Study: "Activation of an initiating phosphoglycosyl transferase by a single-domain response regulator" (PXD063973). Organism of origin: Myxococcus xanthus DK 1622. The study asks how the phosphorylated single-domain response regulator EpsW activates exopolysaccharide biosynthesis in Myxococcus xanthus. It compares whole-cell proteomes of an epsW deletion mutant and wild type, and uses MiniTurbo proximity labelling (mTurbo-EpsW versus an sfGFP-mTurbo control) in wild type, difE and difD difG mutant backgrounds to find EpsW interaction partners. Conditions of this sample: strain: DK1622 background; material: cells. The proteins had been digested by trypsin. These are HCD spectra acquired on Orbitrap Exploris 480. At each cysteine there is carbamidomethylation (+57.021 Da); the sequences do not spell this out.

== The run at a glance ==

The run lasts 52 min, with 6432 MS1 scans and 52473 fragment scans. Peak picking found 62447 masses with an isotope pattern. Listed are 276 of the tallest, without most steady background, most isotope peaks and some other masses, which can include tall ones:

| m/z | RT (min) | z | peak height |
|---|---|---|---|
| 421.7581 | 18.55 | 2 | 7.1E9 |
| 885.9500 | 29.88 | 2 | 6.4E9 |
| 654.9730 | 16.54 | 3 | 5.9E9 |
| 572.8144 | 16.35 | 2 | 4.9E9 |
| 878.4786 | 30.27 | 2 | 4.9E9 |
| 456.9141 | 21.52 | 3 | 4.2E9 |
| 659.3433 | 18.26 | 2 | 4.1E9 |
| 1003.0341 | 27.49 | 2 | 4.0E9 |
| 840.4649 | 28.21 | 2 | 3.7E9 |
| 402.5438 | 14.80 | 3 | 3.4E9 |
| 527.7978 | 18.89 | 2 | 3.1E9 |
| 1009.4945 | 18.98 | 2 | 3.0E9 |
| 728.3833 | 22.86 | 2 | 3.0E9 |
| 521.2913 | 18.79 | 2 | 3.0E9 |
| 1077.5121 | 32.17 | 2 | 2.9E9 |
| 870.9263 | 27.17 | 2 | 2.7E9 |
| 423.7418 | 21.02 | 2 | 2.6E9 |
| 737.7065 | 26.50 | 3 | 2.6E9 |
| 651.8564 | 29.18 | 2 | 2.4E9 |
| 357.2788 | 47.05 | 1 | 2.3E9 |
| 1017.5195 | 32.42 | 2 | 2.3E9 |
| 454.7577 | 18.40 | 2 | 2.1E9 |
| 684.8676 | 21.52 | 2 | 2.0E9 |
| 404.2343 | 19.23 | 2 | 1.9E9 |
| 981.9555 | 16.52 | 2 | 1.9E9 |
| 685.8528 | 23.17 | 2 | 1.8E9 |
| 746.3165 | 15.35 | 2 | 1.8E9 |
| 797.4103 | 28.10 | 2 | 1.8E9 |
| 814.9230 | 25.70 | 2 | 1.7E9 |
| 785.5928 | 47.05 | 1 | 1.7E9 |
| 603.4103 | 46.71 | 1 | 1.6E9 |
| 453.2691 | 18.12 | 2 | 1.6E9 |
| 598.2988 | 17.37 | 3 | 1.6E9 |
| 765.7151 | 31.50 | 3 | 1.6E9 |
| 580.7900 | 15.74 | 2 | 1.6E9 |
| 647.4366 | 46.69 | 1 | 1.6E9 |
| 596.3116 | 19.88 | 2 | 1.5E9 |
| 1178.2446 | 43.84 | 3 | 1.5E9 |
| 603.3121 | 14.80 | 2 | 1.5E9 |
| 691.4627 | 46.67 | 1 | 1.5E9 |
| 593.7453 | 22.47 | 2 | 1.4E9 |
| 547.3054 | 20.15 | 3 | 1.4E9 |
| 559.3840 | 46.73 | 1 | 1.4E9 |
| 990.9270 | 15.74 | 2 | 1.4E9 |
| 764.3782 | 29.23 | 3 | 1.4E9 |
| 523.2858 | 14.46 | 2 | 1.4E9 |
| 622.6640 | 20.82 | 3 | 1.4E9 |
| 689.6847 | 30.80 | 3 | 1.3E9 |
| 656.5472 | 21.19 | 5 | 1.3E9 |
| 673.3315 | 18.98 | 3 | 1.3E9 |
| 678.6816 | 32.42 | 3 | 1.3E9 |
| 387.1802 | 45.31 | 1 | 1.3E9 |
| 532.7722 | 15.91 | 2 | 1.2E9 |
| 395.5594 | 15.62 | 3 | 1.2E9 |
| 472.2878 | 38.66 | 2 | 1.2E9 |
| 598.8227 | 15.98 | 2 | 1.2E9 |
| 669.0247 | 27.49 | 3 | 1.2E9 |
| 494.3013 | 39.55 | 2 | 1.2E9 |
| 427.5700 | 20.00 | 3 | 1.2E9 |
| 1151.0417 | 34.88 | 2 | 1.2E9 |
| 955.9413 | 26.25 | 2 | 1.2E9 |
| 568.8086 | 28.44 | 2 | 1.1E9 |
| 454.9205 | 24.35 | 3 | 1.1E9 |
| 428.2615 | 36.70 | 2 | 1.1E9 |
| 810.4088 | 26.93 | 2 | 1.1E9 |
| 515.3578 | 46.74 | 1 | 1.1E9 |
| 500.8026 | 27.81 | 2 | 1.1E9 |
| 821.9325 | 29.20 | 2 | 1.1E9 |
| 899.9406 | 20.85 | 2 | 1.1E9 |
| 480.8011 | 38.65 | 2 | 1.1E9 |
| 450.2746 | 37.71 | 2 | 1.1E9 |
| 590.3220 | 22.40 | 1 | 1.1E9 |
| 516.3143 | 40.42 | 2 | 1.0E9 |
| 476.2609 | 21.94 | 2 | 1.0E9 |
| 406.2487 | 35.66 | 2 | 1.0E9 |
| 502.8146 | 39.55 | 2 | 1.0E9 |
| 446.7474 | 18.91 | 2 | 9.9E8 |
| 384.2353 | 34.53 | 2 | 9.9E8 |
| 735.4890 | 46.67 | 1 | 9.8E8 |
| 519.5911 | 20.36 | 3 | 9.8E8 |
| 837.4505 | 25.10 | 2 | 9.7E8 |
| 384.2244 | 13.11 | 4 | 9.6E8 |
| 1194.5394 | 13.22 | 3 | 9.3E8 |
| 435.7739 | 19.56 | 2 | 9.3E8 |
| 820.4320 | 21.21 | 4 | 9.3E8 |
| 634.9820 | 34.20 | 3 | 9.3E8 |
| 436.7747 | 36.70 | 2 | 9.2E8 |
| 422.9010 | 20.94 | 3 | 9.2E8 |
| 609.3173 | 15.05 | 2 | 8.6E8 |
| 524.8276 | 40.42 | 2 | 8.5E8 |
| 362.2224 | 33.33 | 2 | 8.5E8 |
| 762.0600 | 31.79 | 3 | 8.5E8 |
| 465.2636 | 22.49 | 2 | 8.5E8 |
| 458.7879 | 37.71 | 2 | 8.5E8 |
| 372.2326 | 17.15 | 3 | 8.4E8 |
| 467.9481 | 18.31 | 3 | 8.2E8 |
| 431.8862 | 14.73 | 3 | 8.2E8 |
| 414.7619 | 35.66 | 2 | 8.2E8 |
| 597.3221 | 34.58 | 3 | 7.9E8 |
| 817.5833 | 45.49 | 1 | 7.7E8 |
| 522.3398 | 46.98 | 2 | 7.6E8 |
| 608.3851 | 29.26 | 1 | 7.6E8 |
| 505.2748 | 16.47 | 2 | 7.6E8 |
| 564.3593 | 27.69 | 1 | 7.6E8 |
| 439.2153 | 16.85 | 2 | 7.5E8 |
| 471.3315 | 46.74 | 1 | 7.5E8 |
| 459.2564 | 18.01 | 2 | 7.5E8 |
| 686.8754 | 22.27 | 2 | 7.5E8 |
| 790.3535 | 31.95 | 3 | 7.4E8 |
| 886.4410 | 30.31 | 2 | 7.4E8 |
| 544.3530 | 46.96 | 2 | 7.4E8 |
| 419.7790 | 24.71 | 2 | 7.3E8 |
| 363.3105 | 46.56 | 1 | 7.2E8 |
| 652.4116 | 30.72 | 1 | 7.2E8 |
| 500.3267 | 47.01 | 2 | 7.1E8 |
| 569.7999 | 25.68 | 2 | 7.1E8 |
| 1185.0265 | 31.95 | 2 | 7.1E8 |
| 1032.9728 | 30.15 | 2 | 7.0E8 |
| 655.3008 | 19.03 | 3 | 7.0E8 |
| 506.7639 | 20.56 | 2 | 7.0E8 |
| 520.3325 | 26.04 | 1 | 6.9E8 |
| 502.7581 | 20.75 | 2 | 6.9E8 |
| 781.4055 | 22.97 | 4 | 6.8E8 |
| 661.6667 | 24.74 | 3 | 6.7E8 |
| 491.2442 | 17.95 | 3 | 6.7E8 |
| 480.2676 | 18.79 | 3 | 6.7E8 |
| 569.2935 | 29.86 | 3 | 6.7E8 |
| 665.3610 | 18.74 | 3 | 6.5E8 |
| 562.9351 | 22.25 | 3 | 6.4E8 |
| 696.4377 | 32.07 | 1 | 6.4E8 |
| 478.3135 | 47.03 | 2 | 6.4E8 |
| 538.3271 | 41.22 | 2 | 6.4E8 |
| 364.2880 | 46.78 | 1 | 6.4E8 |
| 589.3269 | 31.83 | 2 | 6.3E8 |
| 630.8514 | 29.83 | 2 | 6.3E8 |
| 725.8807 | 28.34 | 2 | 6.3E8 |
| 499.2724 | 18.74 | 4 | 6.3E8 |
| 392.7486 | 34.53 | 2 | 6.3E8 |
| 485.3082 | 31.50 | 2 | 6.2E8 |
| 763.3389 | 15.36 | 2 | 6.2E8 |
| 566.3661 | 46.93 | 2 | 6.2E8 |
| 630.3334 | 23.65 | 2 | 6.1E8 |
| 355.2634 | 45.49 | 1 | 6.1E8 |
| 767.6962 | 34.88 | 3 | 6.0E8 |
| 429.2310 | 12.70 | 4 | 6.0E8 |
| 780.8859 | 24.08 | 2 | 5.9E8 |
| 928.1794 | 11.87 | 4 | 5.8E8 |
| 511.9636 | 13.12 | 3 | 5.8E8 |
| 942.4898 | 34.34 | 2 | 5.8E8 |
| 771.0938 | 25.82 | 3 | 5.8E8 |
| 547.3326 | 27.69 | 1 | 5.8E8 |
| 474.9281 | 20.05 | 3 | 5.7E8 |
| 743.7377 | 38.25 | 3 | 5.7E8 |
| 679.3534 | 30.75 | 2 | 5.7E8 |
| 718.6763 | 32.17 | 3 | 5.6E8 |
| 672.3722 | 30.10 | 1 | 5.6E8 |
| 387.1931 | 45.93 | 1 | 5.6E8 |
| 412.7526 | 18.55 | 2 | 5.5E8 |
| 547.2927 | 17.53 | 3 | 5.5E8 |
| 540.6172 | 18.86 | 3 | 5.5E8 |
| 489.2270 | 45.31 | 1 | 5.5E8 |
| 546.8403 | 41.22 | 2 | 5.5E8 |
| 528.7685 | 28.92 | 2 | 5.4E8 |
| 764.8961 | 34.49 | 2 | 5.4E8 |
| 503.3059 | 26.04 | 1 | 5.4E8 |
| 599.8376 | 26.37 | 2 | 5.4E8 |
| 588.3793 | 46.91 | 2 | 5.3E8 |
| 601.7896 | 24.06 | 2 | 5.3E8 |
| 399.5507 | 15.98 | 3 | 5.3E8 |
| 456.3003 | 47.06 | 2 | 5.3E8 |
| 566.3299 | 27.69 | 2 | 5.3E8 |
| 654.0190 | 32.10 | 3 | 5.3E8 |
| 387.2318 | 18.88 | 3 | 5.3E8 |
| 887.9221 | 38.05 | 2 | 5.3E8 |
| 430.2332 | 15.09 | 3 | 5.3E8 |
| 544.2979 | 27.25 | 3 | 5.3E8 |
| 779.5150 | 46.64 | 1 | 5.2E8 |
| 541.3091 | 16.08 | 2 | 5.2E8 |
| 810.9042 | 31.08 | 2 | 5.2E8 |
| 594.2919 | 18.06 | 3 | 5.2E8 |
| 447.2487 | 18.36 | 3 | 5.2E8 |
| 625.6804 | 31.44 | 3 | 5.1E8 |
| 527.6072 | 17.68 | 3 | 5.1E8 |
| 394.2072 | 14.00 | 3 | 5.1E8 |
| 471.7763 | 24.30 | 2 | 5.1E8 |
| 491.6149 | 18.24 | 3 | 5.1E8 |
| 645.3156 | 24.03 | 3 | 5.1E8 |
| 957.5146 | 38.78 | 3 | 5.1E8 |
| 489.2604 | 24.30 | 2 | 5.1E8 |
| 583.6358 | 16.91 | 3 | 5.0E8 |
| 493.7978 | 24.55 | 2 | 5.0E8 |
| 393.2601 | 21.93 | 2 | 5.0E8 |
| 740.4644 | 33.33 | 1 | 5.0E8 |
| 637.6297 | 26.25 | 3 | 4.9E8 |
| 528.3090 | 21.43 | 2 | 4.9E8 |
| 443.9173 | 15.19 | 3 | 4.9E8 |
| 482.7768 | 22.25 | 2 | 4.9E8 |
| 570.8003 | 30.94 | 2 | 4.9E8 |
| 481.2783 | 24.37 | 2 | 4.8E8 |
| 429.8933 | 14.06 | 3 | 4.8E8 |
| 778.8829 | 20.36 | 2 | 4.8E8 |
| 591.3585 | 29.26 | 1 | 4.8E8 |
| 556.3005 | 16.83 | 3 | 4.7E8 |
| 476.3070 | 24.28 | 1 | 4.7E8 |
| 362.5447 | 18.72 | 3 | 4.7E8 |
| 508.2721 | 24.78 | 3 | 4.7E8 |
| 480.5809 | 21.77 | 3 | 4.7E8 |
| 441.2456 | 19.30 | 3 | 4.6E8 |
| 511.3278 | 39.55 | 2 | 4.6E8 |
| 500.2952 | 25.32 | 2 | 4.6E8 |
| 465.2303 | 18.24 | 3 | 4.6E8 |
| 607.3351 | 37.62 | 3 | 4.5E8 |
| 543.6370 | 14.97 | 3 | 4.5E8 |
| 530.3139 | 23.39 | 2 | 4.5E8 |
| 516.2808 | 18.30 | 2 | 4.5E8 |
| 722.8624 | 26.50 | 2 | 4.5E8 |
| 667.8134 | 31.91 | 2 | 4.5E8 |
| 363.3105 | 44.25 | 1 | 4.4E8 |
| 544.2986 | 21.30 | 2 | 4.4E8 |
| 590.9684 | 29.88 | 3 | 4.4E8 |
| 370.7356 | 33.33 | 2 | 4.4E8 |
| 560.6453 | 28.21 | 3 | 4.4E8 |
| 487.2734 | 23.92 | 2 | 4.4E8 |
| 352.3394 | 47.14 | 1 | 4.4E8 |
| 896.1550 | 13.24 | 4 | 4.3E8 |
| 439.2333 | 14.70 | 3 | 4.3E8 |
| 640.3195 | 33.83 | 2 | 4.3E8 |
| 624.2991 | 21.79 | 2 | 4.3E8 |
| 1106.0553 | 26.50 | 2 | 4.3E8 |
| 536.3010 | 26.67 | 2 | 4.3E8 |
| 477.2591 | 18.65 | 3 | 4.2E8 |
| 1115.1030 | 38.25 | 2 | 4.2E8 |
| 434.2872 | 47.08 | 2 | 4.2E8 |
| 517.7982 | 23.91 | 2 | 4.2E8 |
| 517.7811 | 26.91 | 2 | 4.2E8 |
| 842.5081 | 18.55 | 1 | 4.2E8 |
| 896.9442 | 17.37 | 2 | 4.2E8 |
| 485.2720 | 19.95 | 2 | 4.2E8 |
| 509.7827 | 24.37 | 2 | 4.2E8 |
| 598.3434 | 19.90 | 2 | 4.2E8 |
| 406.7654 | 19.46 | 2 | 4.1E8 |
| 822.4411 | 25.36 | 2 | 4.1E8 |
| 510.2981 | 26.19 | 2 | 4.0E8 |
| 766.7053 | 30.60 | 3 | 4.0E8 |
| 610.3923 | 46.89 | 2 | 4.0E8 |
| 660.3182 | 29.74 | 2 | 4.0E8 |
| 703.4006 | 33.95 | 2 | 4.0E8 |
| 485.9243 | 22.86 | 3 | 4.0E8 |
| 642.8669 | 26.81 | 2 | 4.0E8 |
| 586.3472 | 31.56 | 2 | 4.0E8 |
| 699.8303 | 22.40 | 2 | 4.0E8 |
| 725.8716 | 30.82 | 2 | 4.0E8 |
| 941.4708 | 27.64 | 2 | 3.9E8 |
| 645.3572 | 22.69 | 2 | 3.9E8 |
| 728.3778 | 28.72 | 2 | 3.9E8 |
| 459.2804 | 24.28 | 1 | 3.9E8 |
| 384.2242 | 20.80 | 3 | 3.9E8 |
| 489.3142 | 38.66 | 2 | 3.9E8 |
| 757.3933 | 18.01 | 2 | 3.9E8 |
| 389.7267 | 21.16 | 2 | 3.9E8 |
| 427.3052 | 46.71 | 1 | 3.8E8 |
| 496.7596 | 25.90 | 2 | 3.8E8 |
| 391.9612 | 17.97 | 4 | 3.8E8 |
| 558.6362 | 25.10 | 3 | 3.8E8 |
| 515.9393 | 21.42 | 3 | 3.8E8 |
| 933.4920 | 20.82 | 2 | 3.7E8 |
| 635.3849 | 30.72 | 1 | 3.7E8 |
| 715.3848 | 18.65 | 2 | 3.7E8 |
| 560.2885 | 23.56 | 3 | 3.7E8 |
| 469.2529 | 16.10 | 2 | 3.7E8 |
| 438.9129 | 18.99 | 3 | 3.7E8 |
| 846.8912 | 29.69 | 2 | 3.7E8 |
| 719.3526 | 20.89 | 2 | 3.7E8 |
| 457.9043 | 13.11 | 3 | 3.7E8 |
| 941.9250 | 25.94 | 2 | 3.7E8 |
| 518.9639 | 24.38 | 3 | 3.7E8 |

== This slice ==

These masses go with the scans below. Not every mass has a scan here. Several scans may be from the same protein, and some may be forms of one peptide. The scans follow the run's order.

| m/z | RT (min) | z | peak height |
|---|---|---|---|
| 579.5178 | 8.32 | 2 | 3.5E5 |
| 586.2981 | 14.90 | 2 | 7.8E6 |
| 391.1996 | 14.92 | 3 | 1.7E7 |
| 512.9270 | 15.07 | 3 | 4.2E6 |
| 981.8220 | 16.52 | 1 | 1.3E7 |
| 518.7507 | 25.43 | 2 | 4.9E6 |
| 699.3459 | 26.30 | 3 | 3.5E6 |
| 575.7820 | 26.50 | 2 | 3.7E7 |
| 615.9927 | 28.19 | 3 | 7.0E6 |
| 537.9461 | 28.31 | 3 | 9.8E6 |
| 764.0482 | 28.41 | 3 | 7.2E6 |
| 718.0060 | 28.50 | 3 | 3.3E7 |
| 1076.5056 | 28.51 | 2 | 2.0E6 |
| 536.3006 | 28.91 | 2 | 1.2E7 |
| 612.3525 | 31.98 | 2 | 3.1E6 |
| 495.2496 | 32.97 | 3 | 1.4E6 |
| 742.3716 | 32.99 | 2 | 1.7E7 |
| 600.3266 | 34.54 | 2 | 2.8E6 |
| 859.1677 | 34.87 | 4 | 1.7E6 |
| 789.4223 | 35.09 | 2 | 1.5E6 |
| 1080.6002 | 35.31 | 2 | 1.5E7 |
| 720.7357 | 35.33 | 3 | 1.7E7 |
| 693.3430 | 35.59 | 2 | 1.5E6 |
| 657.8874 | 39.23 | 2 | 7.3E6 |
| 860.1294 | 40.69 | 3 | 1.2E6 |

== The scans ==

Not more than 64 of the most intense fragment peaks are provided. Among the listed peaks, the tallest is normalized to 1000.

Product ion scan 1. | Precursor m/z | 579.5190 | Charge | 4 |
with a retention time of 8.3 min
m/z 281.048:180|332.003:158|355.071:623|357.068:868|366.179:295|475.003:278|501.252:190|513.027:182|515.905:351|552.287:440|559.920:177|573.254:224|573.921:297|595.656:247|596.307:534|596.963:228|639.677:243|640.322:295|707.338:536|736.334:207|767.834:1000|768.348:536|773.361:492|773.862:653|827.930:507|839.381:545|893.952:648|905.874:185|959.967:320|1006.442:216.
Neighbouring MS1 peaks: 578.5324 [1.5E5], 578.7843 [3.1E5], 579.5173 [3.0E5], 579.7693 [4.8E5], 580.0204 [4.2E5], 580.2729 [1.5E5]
Matched peaks: no ion series assigned
Sequences that fit: unassigned

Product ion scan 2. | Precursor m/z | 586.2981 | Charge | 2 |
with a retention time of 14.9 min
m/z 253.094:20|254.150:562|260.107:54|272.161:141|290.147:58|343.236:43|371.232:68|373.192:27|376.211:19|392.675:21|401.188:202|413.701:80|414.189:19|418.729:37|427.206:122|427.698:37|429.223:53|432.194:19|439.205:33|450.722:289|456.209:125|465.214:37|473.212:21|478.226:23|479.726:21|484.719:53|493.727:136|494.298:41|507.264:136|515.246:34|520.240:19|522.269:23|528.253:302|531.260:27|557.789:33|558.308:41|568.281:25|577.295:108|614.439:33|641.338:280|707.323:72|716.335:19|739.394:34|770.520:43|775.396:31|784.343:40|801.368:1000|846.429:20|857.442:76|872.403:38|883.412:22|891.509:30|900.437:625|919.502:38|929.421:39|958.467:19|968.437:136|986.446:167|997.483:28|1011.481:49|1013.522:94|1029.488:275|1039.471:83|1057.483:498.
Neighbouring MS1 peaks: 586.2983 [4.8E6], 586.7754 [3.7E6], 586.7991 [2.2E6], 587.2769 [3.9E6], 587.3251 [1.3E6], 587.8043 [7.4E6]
Matched peaks: y2 +DR (290.147) | y3 +H (427.206) | y4 +T (528.253) | y5 +I (641.338) | y6 +C (801.368) | y6^2+ (401.188) | y7 +V (900.437) | y7^2+ (450.722) | y8 +I (1013.522) | y8^2+ (507.264) | y9^2+ +T (557.789) | b3 +GTI (272.161) | b4 +V (371.232) | b5 +C (531.260) | b9 (997.483) | y6-NH3 (784.343) | y6-NH3^2+ (392.675) | y7-NH3 (883.412) | b3-H2O (254.150) | a4 (343.236) | parent-H2O^2+ (577.295) | internal HD (253.094) | internal VC (260.107) | internal IVC (373.192)
Sequences that fit:
#1 GTIVCITHDR [confident]
Source protein: Energy-dependent translational throttle protein EttA (mac1, Q1DEU5)

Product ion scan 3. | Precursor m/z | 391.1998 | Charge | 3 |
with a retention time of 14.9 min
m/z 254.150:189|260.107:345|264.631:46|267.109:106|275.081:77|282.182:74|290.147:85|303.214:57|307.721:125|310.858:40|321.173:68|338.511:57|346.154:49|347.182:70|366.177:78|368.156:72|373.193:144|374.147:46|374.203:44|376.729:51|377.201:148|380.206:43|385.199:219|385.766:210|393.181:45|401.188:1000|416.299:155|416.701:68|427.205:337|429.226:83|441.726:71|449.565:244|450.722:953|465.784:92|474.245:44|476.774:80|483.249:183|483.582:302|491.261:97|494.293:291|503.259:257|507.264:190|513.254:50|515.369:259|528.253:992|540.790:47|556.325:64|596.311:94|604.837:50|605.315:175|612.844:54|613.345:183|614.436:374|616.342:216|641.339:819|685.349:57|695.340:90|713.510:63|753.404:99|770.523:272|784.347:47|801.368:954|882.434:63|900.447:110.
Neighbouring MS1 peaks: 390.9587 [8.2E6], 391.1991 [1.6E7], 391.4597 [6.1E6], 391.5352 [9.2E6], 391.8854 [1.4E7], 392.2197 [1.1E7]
Same neutral mass as scan 2, in a different charge state and at about the same time. Shared peaks include that scan's y3, y4, y5, y6, y6^2+, y7, y7^2+ and y8^2+.
Matched peaks: y2 +DR (290.147) | y3 +H (427.205) | y4 +T (528.253) | y4^2+ (264.631) | y5 +I (641.339) | y5^2+ (321.173) | y6 +C (801.368) | y6^2+ (401.188) | y7 +V (900.447) | y7^2+ (450.722) | y8^2+ +I (507.264) | y8^3+ (338.511) | b8^2+ (441.726) | y6-NH3 (784.347) | b3-H2O (254.150) | b5-H2O (513.254) | parent-H2O^3+ (385.199) | internal VC (260.107) | internal IVC (373.193)
Sequences that fit:
#1 GTIVCITHDR [confident]
Source protein: Energy-dependent translational throttle protein EttA (mac1, Q1DEU5)
Probably co-isolated: GEGCGVVVLKR, charge 3, m/z 391.88; its peaks: y2 (303.214) | y3 (416.299) | y4 (515.369) | y5 (614.436) | y7 (770.523)

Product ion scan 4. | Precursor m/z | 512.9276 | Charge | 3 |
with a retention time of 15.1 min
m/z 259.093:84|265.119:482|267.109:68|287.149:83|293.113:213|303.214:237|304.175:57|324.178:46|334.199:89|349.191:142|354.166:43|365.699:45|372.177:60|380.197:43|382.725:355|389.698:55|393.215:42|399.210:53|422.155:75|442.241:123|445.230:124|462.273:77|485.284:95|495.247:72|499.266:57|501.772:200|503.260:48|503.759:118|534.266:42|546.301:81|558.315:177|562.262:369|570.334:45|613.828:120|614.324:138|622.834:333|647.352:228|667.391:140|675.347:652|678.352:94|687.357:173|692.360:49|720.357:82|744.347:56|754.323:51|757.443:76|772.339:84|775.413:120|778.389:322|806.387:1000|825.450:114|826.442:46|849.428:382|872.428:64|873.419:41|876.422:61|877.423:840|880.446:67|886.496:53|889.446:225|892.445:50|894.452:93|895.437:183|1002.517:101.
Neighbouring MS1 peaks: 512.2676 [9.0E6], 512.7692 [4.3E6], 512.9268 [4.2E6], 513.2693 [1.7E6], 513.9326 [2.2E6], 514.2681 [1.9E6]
Matched peaks: y2 +KR (303.214) | y4 +QD (546.301) | y5 +T (647.352) | y5^2+ (324.178) | y6 +Q (775.413) | y7 +N (889.446) | y7^2+ (445.230) | y8 +L (1002.517) | y8^2+ (501.772) | y9^2+ +L (558.315) | y10^2+ +E (622.834) | y11^2+ +E (687.357) | b2 +YE (293.113) | b3 +E (422.155) | y10-H2O^2+ (613.828) | y10-NH3^2+ (614.324) | y11-H2O^2+ (678.352) | b6-H2O (744.347) | b7-H2O (872.428) | a2 (265.119) | internal EEL-H2O (354.166) | internal EEL (372.177)
Sequences that fit:
#1 YEELLNQTQDKR [confident]
Source protein: Energy-dependent translational throttle protein EttA (mac1, Q1DEU5)

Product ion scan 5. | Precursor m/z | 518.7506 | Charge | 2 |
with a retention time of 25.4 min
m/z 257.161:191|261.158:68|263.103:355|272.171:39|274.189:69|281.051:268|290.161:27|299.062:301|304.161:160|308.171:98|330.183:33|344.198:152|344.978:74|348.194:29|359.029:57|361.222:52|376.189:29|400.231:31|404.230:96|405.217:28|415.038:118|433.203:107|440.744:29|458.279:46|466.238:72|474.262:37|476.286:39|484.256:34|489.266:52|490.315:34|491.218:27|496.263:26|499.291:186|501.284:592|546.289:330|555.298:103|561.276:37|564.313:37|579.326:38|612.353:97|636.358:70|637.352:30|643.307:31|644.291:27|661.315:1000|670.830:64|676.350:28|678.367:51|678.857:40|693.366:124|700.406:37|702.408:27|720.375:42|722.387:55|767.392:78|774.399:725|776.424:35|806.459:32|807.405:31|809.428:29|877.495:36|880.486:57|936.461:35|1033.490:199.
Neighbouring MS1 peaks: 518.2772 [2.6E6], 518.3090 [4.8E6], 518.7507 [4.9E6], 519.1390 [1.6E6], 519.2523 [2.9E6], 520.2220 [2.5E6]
Matched peaks: y2 +ER (304.161) | y3 +E (433.203) | y4 +L (546.289) | y5 +D (661.315) | y6 +I (774.399) | b2 +DF (263.103) | b3 +I (376.189) | b4 +D (491.218) | y5-H2O (643.307) | y5-NH3 (644.291) | a3 (348.194)
Sequences that fit:
#1 DFIDLEER [confident]
Source protein: ornithine aminotransferase (rocD, Q1CVT9)

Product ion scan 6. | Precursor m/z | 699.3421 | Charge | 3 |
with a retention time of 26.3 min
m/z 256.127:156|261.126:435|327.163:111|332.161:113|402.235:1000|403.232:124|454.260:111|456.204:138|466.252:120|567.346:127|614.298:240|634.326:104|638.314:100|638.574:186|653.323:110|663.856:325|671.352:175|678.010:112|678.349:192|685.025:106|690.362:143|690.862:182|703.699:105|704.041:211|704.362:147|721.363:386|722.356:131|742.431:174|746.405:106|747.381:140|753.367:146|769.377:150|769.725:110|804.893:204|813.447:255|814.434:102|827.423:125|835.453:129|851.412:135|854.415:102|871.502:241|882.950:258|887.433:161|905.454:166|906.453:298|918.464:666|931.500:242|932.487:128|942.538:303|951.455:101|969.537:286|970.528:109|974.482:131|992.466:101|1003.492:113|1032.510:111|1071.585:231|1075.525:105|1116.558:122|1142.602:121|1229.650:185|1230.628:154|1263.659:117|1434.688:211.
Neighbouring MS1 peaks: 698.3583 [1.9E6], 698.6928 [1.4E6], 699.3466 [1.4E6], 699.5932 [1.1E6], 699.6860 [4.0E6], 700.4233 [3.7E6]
Matched peaks: y4 (402.235) | y8 (813.447) | y10 +GV (969.537) | y12 +FF (1263.659) | y14^2+ +TE (747.381) | y15^2+ +D (804.893) | y17^2+ +GV (882.950) | y18^2+ +A (918.464) | b2 +IM[Oxidation] (261.126) | b3 +A (332.161) | b8-CH4SO (769.377) | b17-H2O^2+ (887.433) | internal PSA (256.127)
Sequences that fit:
#1 IM[Oxidation]AGVDTEFFGVAKPDPSAK [leaning]
Source protein: Energy-dependent translational throttle protein EttA (mac1, Q1DEU5), if the peptide is right

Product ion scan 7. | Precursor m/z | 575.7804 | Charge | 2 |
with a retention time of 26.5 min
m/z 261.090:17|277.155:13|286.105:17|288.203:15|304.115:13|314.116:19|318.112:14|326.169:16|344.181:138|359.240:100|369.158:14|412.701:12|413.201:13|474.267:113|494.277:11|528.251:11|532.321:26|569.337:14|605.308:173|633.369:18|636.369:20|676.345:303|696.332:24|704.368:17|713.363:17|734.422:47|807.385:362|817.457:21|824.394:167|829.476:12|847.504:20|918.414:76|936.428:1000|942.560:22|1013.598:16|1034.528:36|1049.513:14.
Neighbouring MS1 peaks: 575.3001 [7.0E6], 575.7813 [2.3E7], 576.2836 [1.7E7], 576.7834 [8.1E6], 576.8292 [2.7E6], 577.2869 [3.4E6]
Matched peaks: y2 +LR (288.203) | y3 +A (359.240) | y4 +D (474.267) | y5 +M (605.308) | y6 +A (676.345) | y7 +M (807.385) | y8 +E (936.428) | y9 +I (1049.513) | b3 +TIE (344.181) | y8-H2O (918.414) | b3-H2O (326.169) | b5-H2O (528.251) | internal EM (261.090) | internal AMD (318.112)
Sequences that fit:
#1 TIEMAMDALR [fairly confident]
Source protein: Energy-dependent translational throttle protein EttA (mac1, Q1DEU5)

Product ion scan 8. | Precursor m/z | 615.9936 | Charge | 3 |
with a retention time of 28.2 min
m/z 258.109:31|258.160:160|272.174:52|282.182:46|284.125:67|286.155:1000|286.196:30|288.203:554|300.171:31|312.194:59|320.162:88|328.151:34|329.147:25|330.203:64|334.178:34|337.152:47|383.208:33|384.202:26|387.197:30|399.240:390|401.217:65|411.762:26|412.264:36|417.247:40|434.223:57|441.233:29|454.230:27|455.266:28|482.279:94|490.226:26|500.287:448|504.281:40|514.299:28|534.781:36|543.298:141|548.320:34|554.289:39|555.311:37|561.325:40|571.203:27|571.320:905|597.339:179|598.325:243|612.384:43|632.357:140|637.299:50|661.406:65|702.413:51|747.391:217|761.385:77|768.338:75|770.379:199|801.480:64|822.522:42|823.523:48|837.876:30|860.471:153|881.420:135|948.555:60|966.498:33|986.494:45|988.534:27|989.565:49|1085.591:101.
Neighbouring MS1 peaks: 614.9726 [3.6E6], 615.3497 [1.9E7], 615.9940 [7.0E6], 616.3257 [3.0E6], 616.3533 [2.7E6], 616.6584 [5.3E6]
Matched peaks: y5 (561.325) | y6 +A (632.357) | y7 +D (747.391) | y8 +L (860.471) | y9 +Q (988.534) | y10 +P (1085.591) | y10^2+ (543.298) | b3 +VGY (320.162) | b5 +LA (504.281) | b7 +QE (761.385) | b9 +PQ (986.494) | y10-NH3^2+ (534.781)
Sequences that fit:
#1 VGYLAQEPQLDASLDVK [confident]
Source protein: Energy-dependent translational throttle protein EttA (mac1, Q1DEU5)
Probably co-isolated: AAIRDENPVLMFEGER, charge 3, m/z 616.31; its peaks: b4 (412.264) | y4 (490.226) | y5 (637.299) | y6 (768.338) | b7 (770.379) | y7 (881.420) | b9 (966.498)

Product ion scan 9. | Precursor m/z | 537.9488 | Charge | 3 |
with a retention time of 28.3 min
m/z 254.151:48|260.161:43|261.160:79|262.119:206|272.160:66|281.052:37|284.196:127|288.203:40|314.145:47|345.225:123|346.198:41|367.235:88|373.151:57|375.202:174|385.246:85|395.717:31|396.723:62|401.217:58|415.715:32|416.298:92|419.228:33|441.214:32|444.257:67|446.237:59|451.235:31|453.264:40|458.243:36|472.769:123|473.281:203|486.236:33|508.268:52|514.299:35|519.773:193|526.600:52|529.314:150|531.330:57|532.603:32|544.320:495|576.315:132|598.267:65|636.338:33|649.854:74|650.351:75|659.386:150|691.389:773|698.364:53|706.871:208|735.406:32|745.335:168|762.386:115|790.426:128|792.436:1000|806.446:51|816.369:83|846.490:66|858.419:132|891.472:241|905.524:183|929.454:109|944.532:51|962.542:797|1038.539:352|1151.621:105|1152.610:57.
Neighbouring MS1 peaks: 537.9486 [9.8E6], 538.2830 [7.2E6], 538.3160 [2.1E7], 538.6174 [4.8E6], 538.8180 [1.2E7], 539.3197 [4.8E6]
Matched peaks: y3 +LRK (416.298) | y4 +D (531.330) | y5 +Q (659.386) | y6 +M (790.426) | y6^2+ (395.717) | y7 +T (891.472) | y7^2+ (446.237) | y8 +F (1038.539) | y8^2+ (519.773) | y9 +I (1151.621) | y9^2+ (576.315) | y10^2+ +F (649.854) | y11^2+ +N (706.871) | b3 +AQN (314.145) | y4-NH3 (514.299) | y11-NH3^2+ (698.364) | y12-NH3^2+ (762.386) | internal NFI (375.202) | y10^2+ isotope (650.351)
Sequences that fit:
#1 AQNFIFTMQDLRK [confident]
Source protein: Energy-dependent translational throttle protein EttA (mac1, Q1DEU5)
Probably co-isolated: IGLTFAQGLR, charge 2, m/z 538.32; its peaks: b3 (284.196) | y2 (288.203) | y3 (345.225) | b4 (385.246) | y4 (473.281) | y5 (544.320) | y6 (691.389) | y7 (792.436) | y8 (905.524) | y9 (962.542)

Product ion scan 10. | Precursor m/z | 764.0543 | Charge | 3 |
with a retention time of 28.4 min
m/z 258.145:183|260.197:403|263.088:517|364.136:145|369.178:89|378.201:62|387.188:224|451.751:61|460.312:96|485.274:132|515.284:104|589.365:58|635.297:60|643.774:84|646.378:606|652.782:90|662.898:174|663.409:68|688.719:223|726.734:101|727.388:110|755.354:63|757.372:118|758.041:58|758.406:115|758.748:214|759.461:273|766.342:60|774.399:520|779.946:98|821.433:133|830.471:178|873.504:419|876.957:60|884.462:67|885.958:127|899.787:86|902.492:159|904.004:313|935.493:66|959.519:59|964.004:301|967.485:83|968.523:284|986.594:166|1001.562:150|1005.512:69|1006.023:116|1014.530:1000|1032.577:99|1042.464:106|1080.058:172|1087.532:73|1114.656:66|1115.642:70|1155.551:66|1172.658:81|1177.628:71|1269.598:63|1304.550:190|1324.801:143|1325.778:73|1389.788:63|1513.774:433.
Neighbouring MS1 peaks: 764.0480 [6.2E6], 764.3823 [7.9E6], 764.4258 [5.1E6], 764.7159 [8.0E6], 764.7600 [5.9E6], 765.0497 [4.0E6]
Matched peaks: y2 +KL (260.197) | y4 +TV (460.312) | y6 +GE (646.378) | y7 +I (759.461) | y8 +N (873.504) | y9 +L (986.594) | y10 +E (1115.642) | y11 +G (1172.658) | y14 +PDE (1513.774) | y15^2+ +K (821.433) | y16^2+ +E (885.958) | y17^2+ +V (935.493) | y18^2+ +G (964.004) | y19^2+ +T (1014.530) | y20^2+ +M (1080.058) | b2 +MM (263.088) | b3 +T (364.136) | b12 (1304.550) | b12^2+ (652.782) | b14^2+ +LN (766.342) | y16-H2O^2+ (876.957) | y19-H2O^2+ (1005.512) | y19-NH3^2+ (1006.023) | b12-H2O^2+ (643.774) | parent-H2O^3+ (758.041) | internal EK (258.145) | internal TGVE (387.188)
Sequences that fit:
#1 MMTGVEKPDEGELNIGETVKL [fairly confident]
Source protein: Energy-dependent translational throttle protein EttA (mac1, Q1DEU5)

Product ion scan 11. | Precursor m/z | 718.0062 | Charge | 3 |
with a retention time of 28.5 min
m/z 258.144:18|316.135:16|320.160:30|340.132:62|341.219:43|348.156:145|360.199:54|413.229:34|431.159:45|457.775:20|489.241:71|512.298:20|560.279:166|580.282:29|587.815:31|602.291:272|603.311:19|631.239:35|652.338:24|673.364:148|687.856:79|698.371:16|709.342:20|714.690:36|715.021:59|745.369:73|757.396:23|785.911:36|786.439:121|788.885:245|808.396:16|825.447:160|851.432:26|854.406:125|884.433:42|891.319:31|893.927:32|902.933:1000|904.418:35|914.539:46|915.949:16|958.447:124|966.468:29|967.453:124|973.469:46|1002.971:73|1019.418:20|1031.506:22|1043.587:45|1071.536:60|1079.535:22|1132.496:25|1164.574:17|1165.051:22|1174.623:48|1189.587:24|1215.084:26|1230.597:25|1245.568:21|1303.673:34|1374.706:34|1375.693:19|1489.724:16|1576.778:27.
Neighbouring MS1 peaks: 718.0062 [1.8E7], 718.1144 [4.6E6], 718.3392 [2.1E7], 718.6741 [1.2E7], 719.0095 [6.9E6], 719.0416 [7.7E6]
Matched peaks: y3 +QGR (360.199) | y4 +E (489.241) | y5 +A (560.279) | y6 +L (673.364) | y7 +L (786.439) | y8 +K (914.539) | y8^2+ (457.775) | y9 +E (1043.587) | y10 +M (1174.623) | y10^2+ (587.815) | y11 +E (1303.673) | y11^2+ (652.338) | y12 +A (1374.706) | y12^2+ (687.856) | y13 +D (1489.724) | y13^2+ (745.369) | y14^2+ +S (788.885) | y15^2+ +M (854.406) | y16^2+ +P (902.933) | y16^3+ (602.291) | y17^2+ +E (967.453) | y18^2+ +A (1002.971) | b3 +FAE (348.156) | y16-H2O^2+ (893.927) | y17-H2O^2+ (958.447) | a3 (320.160) | internal EK (258.144) | internal PMS (316.135) | internal PMSD (431.159) | internal PMSDAE (631.239)
Sequences that fit:
#1 FAEPMSDAEMEKLLAEQGR [confident]
Source protein: Energy-dependent translational throttle protein EttA (mac1, Q1DEU5)
Probably co-isolated: KPEDSVDIFQAVPVGAEAGPK, charge 3, m/z 718.71; its peaks: y9 (825.447) | b8 (884.433) | b9 (1031.506) | b11 (1230.597)

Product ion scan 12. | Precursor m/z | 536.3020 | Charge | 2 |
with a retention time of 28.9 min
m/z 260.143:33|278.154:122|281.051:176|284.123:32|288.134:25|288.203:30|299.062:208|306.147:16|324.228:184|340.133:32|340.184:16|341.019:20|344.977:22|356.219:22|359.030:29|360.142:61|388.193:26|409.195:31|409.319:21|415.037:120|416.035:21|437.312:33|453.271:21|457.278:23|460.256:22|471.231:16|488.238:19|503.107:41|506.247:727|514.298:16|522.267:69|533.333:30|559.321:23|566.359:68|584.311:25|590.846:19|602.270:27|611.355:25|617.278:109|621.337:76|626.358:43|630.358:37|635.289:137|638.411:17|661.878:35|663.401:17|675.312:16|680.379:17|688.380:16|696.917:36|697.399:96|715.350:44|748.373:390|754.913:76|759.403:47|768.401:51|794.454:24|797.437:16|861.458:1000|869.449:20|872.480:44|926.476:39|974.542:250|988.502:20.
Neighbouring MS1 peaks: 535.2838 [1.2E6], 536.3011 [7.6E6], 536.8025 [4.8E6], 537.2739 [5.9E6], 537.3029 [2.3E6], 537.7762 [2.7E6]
Matched peaks: no ion series assigned
Sequences that fit: no confident match

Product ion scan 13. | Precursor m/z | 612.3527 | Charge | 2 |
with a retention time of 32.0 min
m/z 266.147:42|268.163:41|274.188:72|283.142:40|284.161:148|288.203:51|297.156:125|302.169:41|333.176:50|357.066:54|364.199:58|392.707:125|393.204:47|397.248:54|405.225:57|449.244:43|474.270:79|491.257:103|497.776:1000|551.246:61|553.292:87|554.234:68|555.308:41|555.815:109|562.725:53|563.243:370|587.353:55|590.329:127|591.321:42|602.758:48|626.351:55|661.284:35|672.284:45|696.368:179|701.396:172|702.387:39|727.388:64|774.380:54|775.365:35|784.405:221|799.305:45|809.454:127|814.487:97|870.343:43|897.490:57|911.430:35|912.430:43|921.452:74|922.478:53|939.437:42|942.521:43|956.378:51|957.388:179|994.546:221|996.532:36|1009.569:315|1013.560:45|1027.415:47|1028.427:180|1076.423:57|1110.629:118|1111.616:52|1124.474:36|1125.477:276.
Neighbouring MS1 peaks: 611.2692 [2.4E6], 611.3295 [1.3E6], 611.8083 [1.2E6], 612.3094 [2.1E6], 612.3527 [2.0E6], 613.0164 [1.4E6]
Matched peaks: y2 +VR (274.188) | y6 (696.368) | y7 +I (809.454) | y7^2+ (405.225) | y9 +SL (1009.569) | b3 +TIS (302.169) | y5-H2O (591.321) | b3-H2O (284.161) | b4-H2O (397.248)
Sequences that fit:
#1 TISLISFSTVR [confident]
Source protein: ornithine aminotransferase (rocD, Q1CVT9)

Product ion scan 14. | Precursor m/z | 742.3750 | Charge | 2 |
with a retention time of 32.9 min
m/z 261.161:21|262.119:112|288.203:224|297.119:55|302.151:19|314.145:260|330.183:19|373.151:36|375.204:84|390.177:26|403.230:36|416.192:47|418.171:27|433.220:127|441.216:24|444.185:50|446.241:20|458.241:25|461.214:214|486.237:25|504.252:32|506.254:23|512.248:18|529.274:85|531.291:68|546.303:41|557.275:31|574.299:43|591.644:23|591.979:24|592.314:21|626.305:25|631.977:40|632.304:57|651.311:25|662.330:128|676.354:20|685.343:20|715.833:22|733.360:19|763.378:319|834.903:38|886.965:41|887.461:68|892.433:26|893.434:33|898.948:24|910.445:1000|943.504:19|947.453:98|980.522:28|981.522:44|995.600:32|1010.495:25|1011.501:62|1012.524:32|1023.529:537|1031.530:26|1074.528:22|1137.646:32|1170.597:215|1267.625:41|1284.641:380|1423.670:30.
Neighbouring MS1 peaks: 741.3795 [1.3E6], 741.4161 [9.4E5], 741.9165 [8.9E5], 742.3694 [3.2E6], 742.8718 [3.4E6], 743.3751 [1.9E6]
Against scan 9, this peptide measures about 128.09 Da lighter. The peaks in common include scan 9's b3. Moved by the same mass: scan 9's y3 to 288.203 (y2 here), y5 to 531.291 (y4 here), y6 to 662.330 (y5 here), y7 to 763.378 (y6 here), y8 to 910.445 (y7 here).
Matched peaks: y2 +LR (288.203) | y3 +D (403.230) | y4 +Q (531.291) | y5 +M (662.330) | y6 +T (763.378) | y7 +F (910.445) | y8 +I (1023.529) | y9 +F (1170.597) | y10 +N (1284.641) | b3 +AQN (314.145) | b4 +F (461.214) | b5 +I (574.299) | y7-H2O (892.433) | y10-NH3 (1267.625) | b3-NH3 (297.119) | b4-NH3 (444.185) | b5-NH3 (557.275) | a4 (433.220) | a5 (546.303) | parent-H2O^2+ (733.360) | internal FI (261.161) | internal NF (262.119) | internal NFI (375.204) | internal QNF (390.177)
Sequences that fit:
#1 AQNFIFTMQDLR [confident]
Source protein: Energy-dependent translational throttle protein EttA (mac1, Q1DEU5)

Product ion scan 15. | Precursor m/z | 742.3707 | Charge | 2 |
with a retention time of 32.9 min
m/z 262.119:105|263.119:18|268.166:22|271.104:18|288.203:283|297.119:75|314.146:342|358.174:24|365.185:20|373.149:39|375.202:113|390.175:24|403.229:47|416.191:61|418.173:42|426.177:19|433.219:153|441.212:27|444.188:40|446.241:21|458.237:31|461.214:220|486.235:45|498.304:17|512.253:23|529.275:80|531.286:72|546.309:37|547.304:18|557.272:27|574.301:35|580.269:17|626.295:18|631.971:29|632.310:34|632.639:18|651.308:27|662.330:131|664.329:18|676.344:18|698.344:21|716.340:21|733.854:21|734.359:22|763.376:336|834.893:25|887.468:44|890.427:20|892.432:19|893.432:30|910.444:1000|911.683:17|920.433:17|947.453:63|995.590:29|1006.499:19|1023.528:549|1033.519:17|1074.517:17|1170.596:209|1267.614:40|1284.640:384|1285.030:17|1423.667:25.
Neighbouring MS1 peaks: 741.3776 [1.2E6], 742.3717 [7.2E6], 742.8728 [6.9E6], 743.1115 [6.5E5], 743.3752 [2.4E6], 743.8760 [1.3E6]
Same precursor as scan 14 and at about the same time. Shared peaks include that scan's y3, y4, y5, y6, y7, y8, y9 and y10.
Matched peaks: y2 +LR (288.203) | y3 +D (403.229) | y4 +Q (531.286) | y5 +M (662.330) | y6 +T (763.376) | y7 +F (910.444) | y8 +I (1023.528) | y9 +F (1170.596) | y10 +N (1284.640) | b3 +AQN (314.146) | b4 +F (461.214) | b5 +I (574.301) | y7-H2O (892.432) | y8-NH3 (1006.499) | y10-NH3 (1267.614) | y11-NH3^2+ (698.344) | b3-NH3 (297.119) | b4-NH3 (444.188) | b5-NH3 (557.272) | a4 (433.219) | parent-NH3^2+ (733.854) | internal NF (262.119) | internal NFI (375.202) | internal QNF (390.175) | parent-NH3^2+ isotope (734.359)
Sequences that fit:
#1 AQNFIFTMQDLR [confident]
Source protein: Energy-dependent translational throttle protein EttA (mac1, Q1DEU5)

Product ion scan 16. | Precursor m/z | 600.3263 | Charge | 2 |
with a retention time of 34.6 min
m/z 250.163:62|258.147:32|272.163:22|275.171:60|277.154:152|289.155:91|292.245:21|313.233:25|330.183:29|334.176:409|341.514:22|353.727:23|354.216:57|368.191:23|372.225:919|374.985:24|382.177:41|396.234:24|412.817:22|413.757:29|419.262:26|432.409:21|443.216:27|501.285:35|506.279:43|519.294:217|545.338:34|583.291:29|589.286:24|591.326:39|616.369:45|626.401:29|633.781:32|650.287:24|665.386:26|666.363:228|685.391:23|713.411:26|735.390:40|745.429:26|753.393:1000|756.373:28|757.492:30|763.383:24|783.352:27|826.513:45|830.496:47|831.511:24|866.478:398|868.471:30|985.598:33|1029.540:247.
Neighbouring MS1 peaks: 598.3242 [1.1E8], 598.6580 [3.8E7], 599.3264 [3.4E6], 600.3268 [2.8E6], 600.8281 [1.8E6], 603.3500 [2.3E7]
Matched peaks: y3 +GAK (275.171) | y4 +P (372.225) | y5 +F (519.294) | y6 +F (666.363) | y7 +S (753.393) | y8 +L (866.478) | y9 +Y (1029.540) | b3 +GIY (334.176) | y3-NH3 (258.147) | y4-H2O (354.216) | y7-H2O (735.390) | y7-H2O^2+ (368.191) | parent-H2O^2+ (591.326) | internal IY (277.154) | internal SFF (382.177)
Sequences that fit:
#1 GIYLSFFPGAK [confident]
Source protein: Energy-dependent translational throttle protein EttA (mac1, Q1DEU5)
Probably co-isolated: VDLDVLTGIVR, charge 2, m/z 600.35; its peaks: b4 (443.216) | y5 (545.338) | y7 (757.492) | y9 (985.598)

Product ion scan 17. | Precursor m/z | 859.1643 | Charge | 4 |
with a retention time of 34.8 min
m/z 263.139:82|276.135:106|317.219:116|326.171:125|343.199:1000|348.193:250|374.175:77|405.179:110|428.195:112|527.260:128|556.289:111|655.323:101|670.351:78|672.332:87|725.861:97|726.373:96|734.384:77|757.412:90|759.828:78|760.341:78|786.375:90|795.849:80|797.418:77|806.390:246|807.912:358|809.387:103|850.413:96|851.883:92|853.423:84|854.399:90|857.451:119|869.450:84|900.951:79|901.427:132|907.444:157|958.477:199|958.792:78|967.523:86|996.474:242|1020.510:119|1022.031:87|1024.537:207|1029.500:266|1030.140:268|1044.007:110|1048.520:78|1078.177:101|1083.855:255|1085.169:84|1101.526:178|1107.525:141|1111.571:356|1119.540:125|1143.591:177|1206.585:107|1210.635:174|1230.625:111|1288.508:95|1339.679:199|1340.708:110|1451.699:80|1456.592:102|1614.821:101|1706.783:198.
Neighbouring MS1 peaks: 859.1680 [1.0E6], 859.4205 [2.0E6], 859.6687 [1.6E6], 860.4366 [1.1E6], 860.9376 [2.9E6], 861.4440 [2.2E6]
Matched peaks: y3 +LGK (317.219) | y7 (797.418) | y9 +GL (967.523) | y10 +G (1024.537) | y11 +S (1111.571) | y11^2+ (556.289) | y12 +V (1210.635) | y13 +E (1339.679) | y13^2+ (670.351) | y14^2+ +Q (734.384) | y15 +F (1614.821) | y15^2+ (807.912) | y16^2+ +V (857.451) | y17^2+ +S (900.951) | y20^2+ +GDN (1044.007) | y21^2+ +D (1101.526) | y28^3+ (996.474) | y29^3+ +V (1029.500) | y30^3+ +Y (1083.855) | y31^3+ +A (1107.525) | b3 +LAY (348.193) | b9 (1048.520) | b10 +A (1119.540) | b14^2+ (760.341) | y14-NH3^2+ (725.861) | b6-H2O (672.332) | b16-H2O^2+ (851.883) | b17-H2O^2+ (901.427) | a9 (1020.510) | internal YV (263.139) | internal FQ (276.135) | internal FQE (405.179)
Sequences that fit:
#1 LAYVDQSRDALDGDNSVFQEVSGGLDHLDLGK [confident]
Source protein: Energy-dependent translational throttle protein EttA (mac1, Q1DEU5)
Probably co-isolated: IMELSPDELAASLEAK, charge 2, m/z 858.94; its peaks: b3 (374.175) | b7 (786.375) | y11 (1143.591) | y12 (1230.625)

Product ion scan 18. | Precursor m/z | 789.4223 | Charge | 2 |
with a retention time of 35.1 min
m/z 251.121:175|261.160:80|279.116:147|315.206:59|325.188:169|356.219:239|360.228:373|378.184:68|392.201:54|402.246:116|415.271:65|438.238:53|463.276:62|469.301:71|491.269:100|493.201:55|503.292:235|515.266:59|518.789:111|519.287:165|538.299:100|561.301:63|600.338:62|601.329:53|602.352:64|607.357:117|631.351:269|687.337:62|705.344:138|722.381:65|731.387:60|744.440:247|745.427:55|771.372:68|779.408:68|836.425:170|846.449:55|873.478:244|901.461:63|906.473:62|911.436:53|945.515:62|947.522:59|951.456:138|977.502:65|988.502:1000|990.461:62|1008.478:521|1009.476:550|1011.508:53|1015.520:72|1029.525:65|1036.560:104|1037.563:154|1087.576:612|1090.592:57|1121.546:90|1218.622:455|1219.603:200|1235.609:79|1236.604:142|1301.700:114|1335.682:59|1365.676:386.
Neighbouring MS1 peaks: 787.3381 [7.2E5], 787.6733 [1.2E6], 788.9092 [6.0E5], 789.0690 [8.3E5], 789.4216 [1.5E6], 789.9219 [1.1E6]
Matched peaks: y4 (402.246) | y5 +T (503.292) | y6 +Q (631.351) | y7 +I (744.440) | y8 +E (873.478) | y9 +D (988.502) | y10 +V (1087.576) | y11 +M (1218.622) | y12 +F (1365.676) | b3 +VLF (360.228) | b4 +M (491.269) | y13-NH3^2+ (731.387) | a4 (463.276) | internal FM-CO (251.121) | internal LF (261.160) | internal FM (279.116) | internal FMV (378.184) | internal LFM (392.201)
Sequences that fit:
#1 VLFMVDEIQTGLGR [confident]
Source protein: ornithine aminotransferase (rocD, Q1CVT9)

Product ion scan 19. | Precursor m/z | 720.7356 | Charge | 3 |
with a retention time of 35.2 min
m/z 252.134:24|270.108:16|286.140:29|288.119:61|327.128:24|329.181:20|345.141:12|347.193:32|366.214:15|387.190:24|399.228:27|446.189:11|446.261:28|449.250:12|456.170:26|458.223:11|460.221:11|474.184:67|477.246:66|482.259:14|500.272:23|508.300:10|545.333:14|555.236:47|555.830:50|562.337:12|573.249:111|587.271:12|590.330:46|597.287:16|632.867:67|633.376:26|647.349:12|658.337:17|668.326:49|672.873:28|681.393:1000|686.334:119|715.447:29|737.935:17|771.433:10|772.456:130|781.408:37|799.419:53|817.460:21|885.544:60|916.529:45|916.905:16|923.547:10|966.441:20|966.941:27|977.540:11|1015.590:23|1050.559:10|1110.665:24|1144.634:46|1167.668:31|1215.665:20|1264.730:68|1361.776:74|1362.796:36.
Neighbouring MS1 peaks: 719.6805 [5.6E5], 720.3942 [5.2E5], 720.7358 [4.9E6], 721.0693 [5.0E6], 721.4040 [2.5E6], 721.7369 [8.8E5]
Matched peaks: y3 +EAK (347.193) | y4 +V (446.261) | y5 +V (545.333) | y8 +GGL (772.456) | y9 +L (885.544) | y11^2+ +PQ (555.830) | y12 +G (1167.668) | y13 +P (1264.730) | y13^2+ (632.867) | y14 +P (1361.776) | y14^2+ (681.393) | y15^2+ +I (737.935) | b3 +DAT (288.119) | b4 +G (345.141) | b5 +E (474.184) | b6 +V (573.249) | b7 +I (686.334) | b8 +I (799.419) | y3-H2O (329.181) | b3-H2O (270.108) | b4-H2O (327.128) | b5-H2O (456.170) | b6-H2O (555.236) | b7-H2O (668.326) | b8-H2O (781.408) | a5 (446.189) | a7 (658.337) | internal PPG (252.134) | internal GEV (286.140) | internal TGEV (387.190) | internal PPGPQ (477.246) | internal PPGPQL (590.330)
Sequences that fit:
#1 DATGEVIIPPGPQLGGLVVEAK [confident]
Source protein: Energy-dependent translational throttle protein EttA (mac1, Q1DEU5)

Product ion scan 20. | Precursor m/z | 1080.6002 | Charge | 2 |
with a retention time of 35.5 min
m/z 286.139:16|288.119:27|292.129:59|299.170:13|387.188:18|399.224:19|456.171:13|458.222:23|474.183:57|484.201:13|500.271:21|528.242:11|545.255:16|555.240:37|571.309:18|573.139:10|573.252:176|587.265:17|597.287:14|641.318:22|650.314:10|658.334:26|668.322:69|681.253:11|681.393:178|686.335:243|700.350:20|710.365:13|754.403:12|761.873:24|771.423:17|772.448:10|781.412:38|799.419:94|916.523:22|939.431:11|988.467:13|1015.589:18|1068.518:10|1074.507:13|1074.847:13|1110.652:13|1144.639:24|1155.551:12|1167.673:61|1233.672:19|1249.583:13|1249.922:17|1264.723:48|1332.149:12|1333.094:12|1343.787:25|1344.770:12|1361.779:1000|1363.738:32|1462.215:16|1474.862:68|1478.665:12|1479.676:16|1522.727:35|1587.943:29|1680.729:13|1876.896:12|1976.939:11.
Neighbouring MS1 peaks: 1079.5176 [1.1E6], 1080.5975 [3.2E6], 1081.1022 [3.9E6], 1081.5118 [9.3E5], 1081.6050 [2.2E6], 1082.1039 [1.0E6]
The same neutral mass as scan 19, in a different charge state and at about the same time. Recurring here: that scan's b5, b6, b7, b8, y12, y13, y14 and y14^2+.
Matched peaks: y11 (1110.652) | y12 +G (1167.673) | y13 +P (1264.723) | y14 +P (1361.779) | y14^2+ (681.393) | y15 +I (1474.862) | y16 +I (1587.943) | b3 +DAT (288.119) | b5 +GE (474.183) | b6 +V (573.252) | b7 +I (686.335) | b8 +I (799.419) | b5-H2O (456.171) | b6-H2O (555.240) | b7-H2O (668.322) | b8-H2O (781.412) | a6 (545.255) | a8 (771.423) | internal GEV (286.139) | internal QLG (299.170) | internal TGEV (387.188) | internal GEVI (399.224)
Sequences that fit:
#1 DATGEVIIPPGPQLGGLVVEAK [fairly confident]
Source protein: Energy-dependent translational throttle protein EttA (mac1, Q1DEU5)

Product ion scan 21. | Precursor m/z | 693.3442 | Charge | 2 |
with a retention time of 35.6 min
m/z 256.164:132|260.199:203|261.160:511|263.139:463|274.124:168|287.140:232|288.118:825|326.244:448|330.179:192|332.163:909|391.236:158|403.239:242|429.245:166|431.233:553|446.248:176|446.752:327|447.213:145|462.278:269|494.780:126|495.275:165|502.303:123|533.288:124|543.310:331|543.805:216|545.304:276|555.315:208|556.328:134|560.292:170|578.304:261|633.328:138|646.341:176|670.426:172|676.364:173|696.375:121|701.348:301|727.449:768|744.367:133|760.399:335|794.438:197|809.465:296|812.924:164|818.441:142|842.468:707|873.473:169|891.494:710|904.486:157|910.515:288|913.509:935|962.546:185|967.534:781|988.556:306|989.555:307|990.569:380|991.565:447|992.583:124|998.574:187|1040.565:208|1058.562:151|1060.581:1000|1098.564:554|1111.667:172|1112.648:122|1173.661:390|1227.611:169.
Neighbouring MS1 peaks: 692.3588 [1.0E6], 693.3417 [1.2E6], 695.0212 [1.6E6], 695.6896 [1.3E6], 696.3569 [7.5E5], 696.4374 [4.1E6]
Matched peaks: y2 +LK (260.199) | y3 +M (391.236) | y4 +A (462.278) | y7 +SFL (809.465) | y8 +T (910.515) | y9 +G (967.534) | y10 +M (1098.564) | y11 +E (1227.611) | b3 +SAE (288.118) | y8-H2O^2+ (446.752)
Sequences that fit:
#1 SAEMGTSFLAMLK [confident]
Source protein: ornithine aminotransferase (rocD, Q1CVT9)
Probably co-isolated: VLLFADGPLITAR, charge 2, m/z 693.41; its peaks: b3 (326.244) | y6 (670.426) | y7 (727.449) | y9 (913.509) | y10 (1060.581) | y11 (1173.661)

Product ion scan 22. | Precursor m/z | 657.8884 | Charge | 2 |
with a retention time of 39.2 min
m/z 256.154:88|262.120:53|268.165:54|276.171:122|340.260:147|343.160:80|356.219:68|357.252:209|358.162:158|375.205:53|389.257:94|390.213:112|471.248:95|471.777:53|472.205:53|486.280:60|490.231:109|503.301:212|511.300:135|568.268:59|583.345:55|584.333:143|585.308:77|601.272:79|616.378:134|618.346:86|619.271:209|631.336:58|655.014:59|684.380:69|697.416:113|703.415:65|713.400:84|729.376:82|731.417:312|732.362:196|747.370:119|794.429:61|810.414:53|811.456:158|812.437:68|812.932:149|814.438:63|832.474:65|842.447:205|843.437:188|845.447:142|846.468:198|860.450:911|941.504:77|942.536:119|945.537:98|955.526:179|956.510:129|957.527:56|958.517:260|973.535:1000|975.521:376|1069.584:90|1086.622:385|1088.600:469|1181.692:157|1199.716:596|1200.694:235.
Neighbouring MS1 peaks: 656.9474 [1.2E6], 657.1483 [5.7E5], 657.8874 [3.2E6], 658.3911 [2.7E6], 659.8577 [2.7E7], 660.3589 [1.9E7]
Matched peaks: y3 +KLP (357.252) | y7 (846.468) | y8 +E (975.521) | y9 +I (1088.600) | b3 +LLI (340.260) | b5 +ED (584.333) | b6 +L (697.416) | b7 +N (811.456) | b8 +F (958.517) | b9 +K (1086.622) | b10 +L (1199.716) | b7-NH3 (794.429) | b8-NH3 (941.504) | b9-NH3 (1069.584) | b10-H2O (1181.692) | internal DLN (343.160) | internal LIE (356.219) | internal IED (358.162) | internal LNF (375.205) | internal FKL (389.257) | internal NFK (390.213) | internal LIED (471.248) | internal EDLN (472.205) | internal DLNF (490.231) | internal LNFK (503.301)
Sequences that fit:
#1 LLIEDLNFKLP [confident]
Source protein: Energy-dependent translational throttle protein EttA (mac1, Q1DEU5)

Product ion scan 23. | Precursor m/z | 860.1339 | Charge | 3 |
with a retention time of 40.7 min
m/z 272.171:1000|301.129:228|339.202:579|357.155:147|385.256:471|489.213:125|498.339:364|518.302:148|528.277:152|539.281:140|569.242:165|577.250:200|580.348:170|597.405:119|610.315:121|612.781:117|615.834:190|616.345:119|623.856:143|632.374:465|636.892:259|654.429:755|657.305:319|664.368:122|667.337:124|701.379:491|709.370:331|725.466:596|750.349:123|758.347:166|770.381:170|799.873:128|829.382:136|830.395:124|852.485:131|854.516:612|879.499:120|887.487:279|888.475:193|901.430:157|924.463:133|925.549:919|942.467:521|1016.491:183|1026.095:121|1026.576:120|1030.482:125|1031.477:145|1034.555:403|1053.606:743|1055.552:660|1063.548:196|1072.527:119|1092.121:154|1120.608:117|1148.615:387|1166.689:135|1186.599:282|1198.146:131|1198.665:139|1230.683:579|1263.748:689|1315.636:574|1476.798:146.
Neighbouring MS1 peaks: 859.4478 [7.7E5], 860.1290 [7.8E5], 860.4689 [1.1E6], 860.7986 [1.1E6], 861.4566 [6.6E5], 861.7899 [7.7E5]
Matched peaks: y2 +PR (272.171) | y3 +I (385.256) | y4 +L (498.339) | y5 +V (597.405) | y6 +G (654.429) | y7 +A (725.466) | y8 +E (854.516) | y9 +A (925.549) | y10 +Q (1053.606) | y11 +I (1166.689) | y12 +P (1263.748) | y12^2+ (632.374) | b7 (758.347) | b8 +A (829.382) | b9 +I (942.467) | b10 +L (1055.552) | b11 +M (1186.599) | b12 +E (1315.636) | y10-H2O^2+ (518.302) | y12-NH3^2+ (623.856) | b9-H2O (924.463) | internal PIQ (339.202) | internal PIQAE (539.281) | internal PIQAEA (610.315) | internal PNTCAI (657.305)
Sequences that fit:
#1 AITPNTCAILMEPIQAEAGVLIPR [tentative]
#2 AITPNTCALLMEPIQAEAGVLIPR [doubtful]
The I/L forms fit the peaks equally well.
Source protein: ornithine aminotransferase (rocD, Q1CVT9)

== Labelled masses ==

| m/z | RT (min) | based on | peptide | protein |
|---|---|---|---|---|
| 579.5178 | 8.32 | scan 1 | unknown | - |
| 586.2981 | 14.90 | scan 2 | GTIVCITHDR | mac1 |
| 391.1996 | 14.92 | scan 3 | GTIVCITHDR | mac1 |
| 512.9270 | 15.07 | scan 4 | YEELLNQTQDKR | mac1 |
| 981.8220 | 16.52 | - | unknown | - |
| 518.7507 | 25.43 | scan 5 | DFIDLEER | rocD |
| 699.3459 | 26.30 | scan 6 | IM[Oxidation]AGVDTEFFGVAKPDPSAK (uncertain) | mac1, if the peptide is right |
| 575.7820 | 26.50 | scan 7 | TIEMAMDALR | mac1 |
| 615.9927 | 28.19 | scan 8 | VGYLAQEPQLDASLDVK | mac1 |
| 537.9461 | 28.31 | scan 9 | AQNFIFTMQDLRK | mac1 |
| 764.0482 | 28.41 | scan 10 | MMTGVEKPDEGELNIGETVKL | mac1 |
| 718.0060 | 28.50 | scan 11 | FAEPMSDAEMEKLLAEQGR | mac1 |
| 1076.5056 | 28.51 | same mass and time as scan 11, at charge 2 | FAEPMSDAEMEKLLAEQGR | mac1 |
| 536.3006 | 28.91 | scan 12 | unknown | - |
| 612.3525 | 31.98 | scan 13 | TISLISFSTVR | rocD |
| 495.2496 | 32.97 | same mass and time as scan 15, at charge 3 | AQNFIFTMQDLR | mac1 |
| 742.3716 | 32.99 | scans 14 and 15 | AQNFIFTMQDLR | mac1 |
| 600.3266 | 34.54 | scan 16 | GIYLSFFPGAK | mac1 |
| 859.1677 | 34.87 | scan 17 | LAYVDQSRDALDGDNSVFQEVSGGLDHLDLGK | mac1 |
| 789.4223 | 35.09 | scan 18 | VLFMVDEIQTGLGR | rocD |
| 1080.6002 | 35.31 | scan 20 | DATGEVIIPPGPQLGGLVVEAK | mac1 |
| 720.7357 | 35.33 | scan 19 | DATGEVIIPPGPQLGGLVVEAK | mac1 |
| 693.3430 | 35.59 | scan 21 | SAEMGTSFLAMLK | rocD |
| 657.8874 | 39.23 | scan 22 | LLIEDLNFKLP | mac1 |
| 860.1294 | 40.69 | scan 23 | AITPNTCAILMEPIQAEAGVLIPR (I or L uncertain) | rocD |

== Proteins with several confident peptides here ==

- Scans 2, 3, 4, 7, 8, 9, 10, 11, 14, 15, 16, 17, 19, 20 and 22: 12 peptides of Energy-dependent translational throttle protein EttA (mac1, Q1DEU5). These scans cover residues 2-14, 24-34, 71-87, 111-129, 145-154, 212-221, 296-329, 339-349 and 370-421 of its 559 residues. Scan 6 may belong here too.
- Scans 5, 13, 18, 21 and 23: 5 peptides of ornithine aminotransferase (rocD, Q1CVT9). These scans cover residues 14-21, 153-163, 190-213, 229-242 and 320-332 of its 406 residues.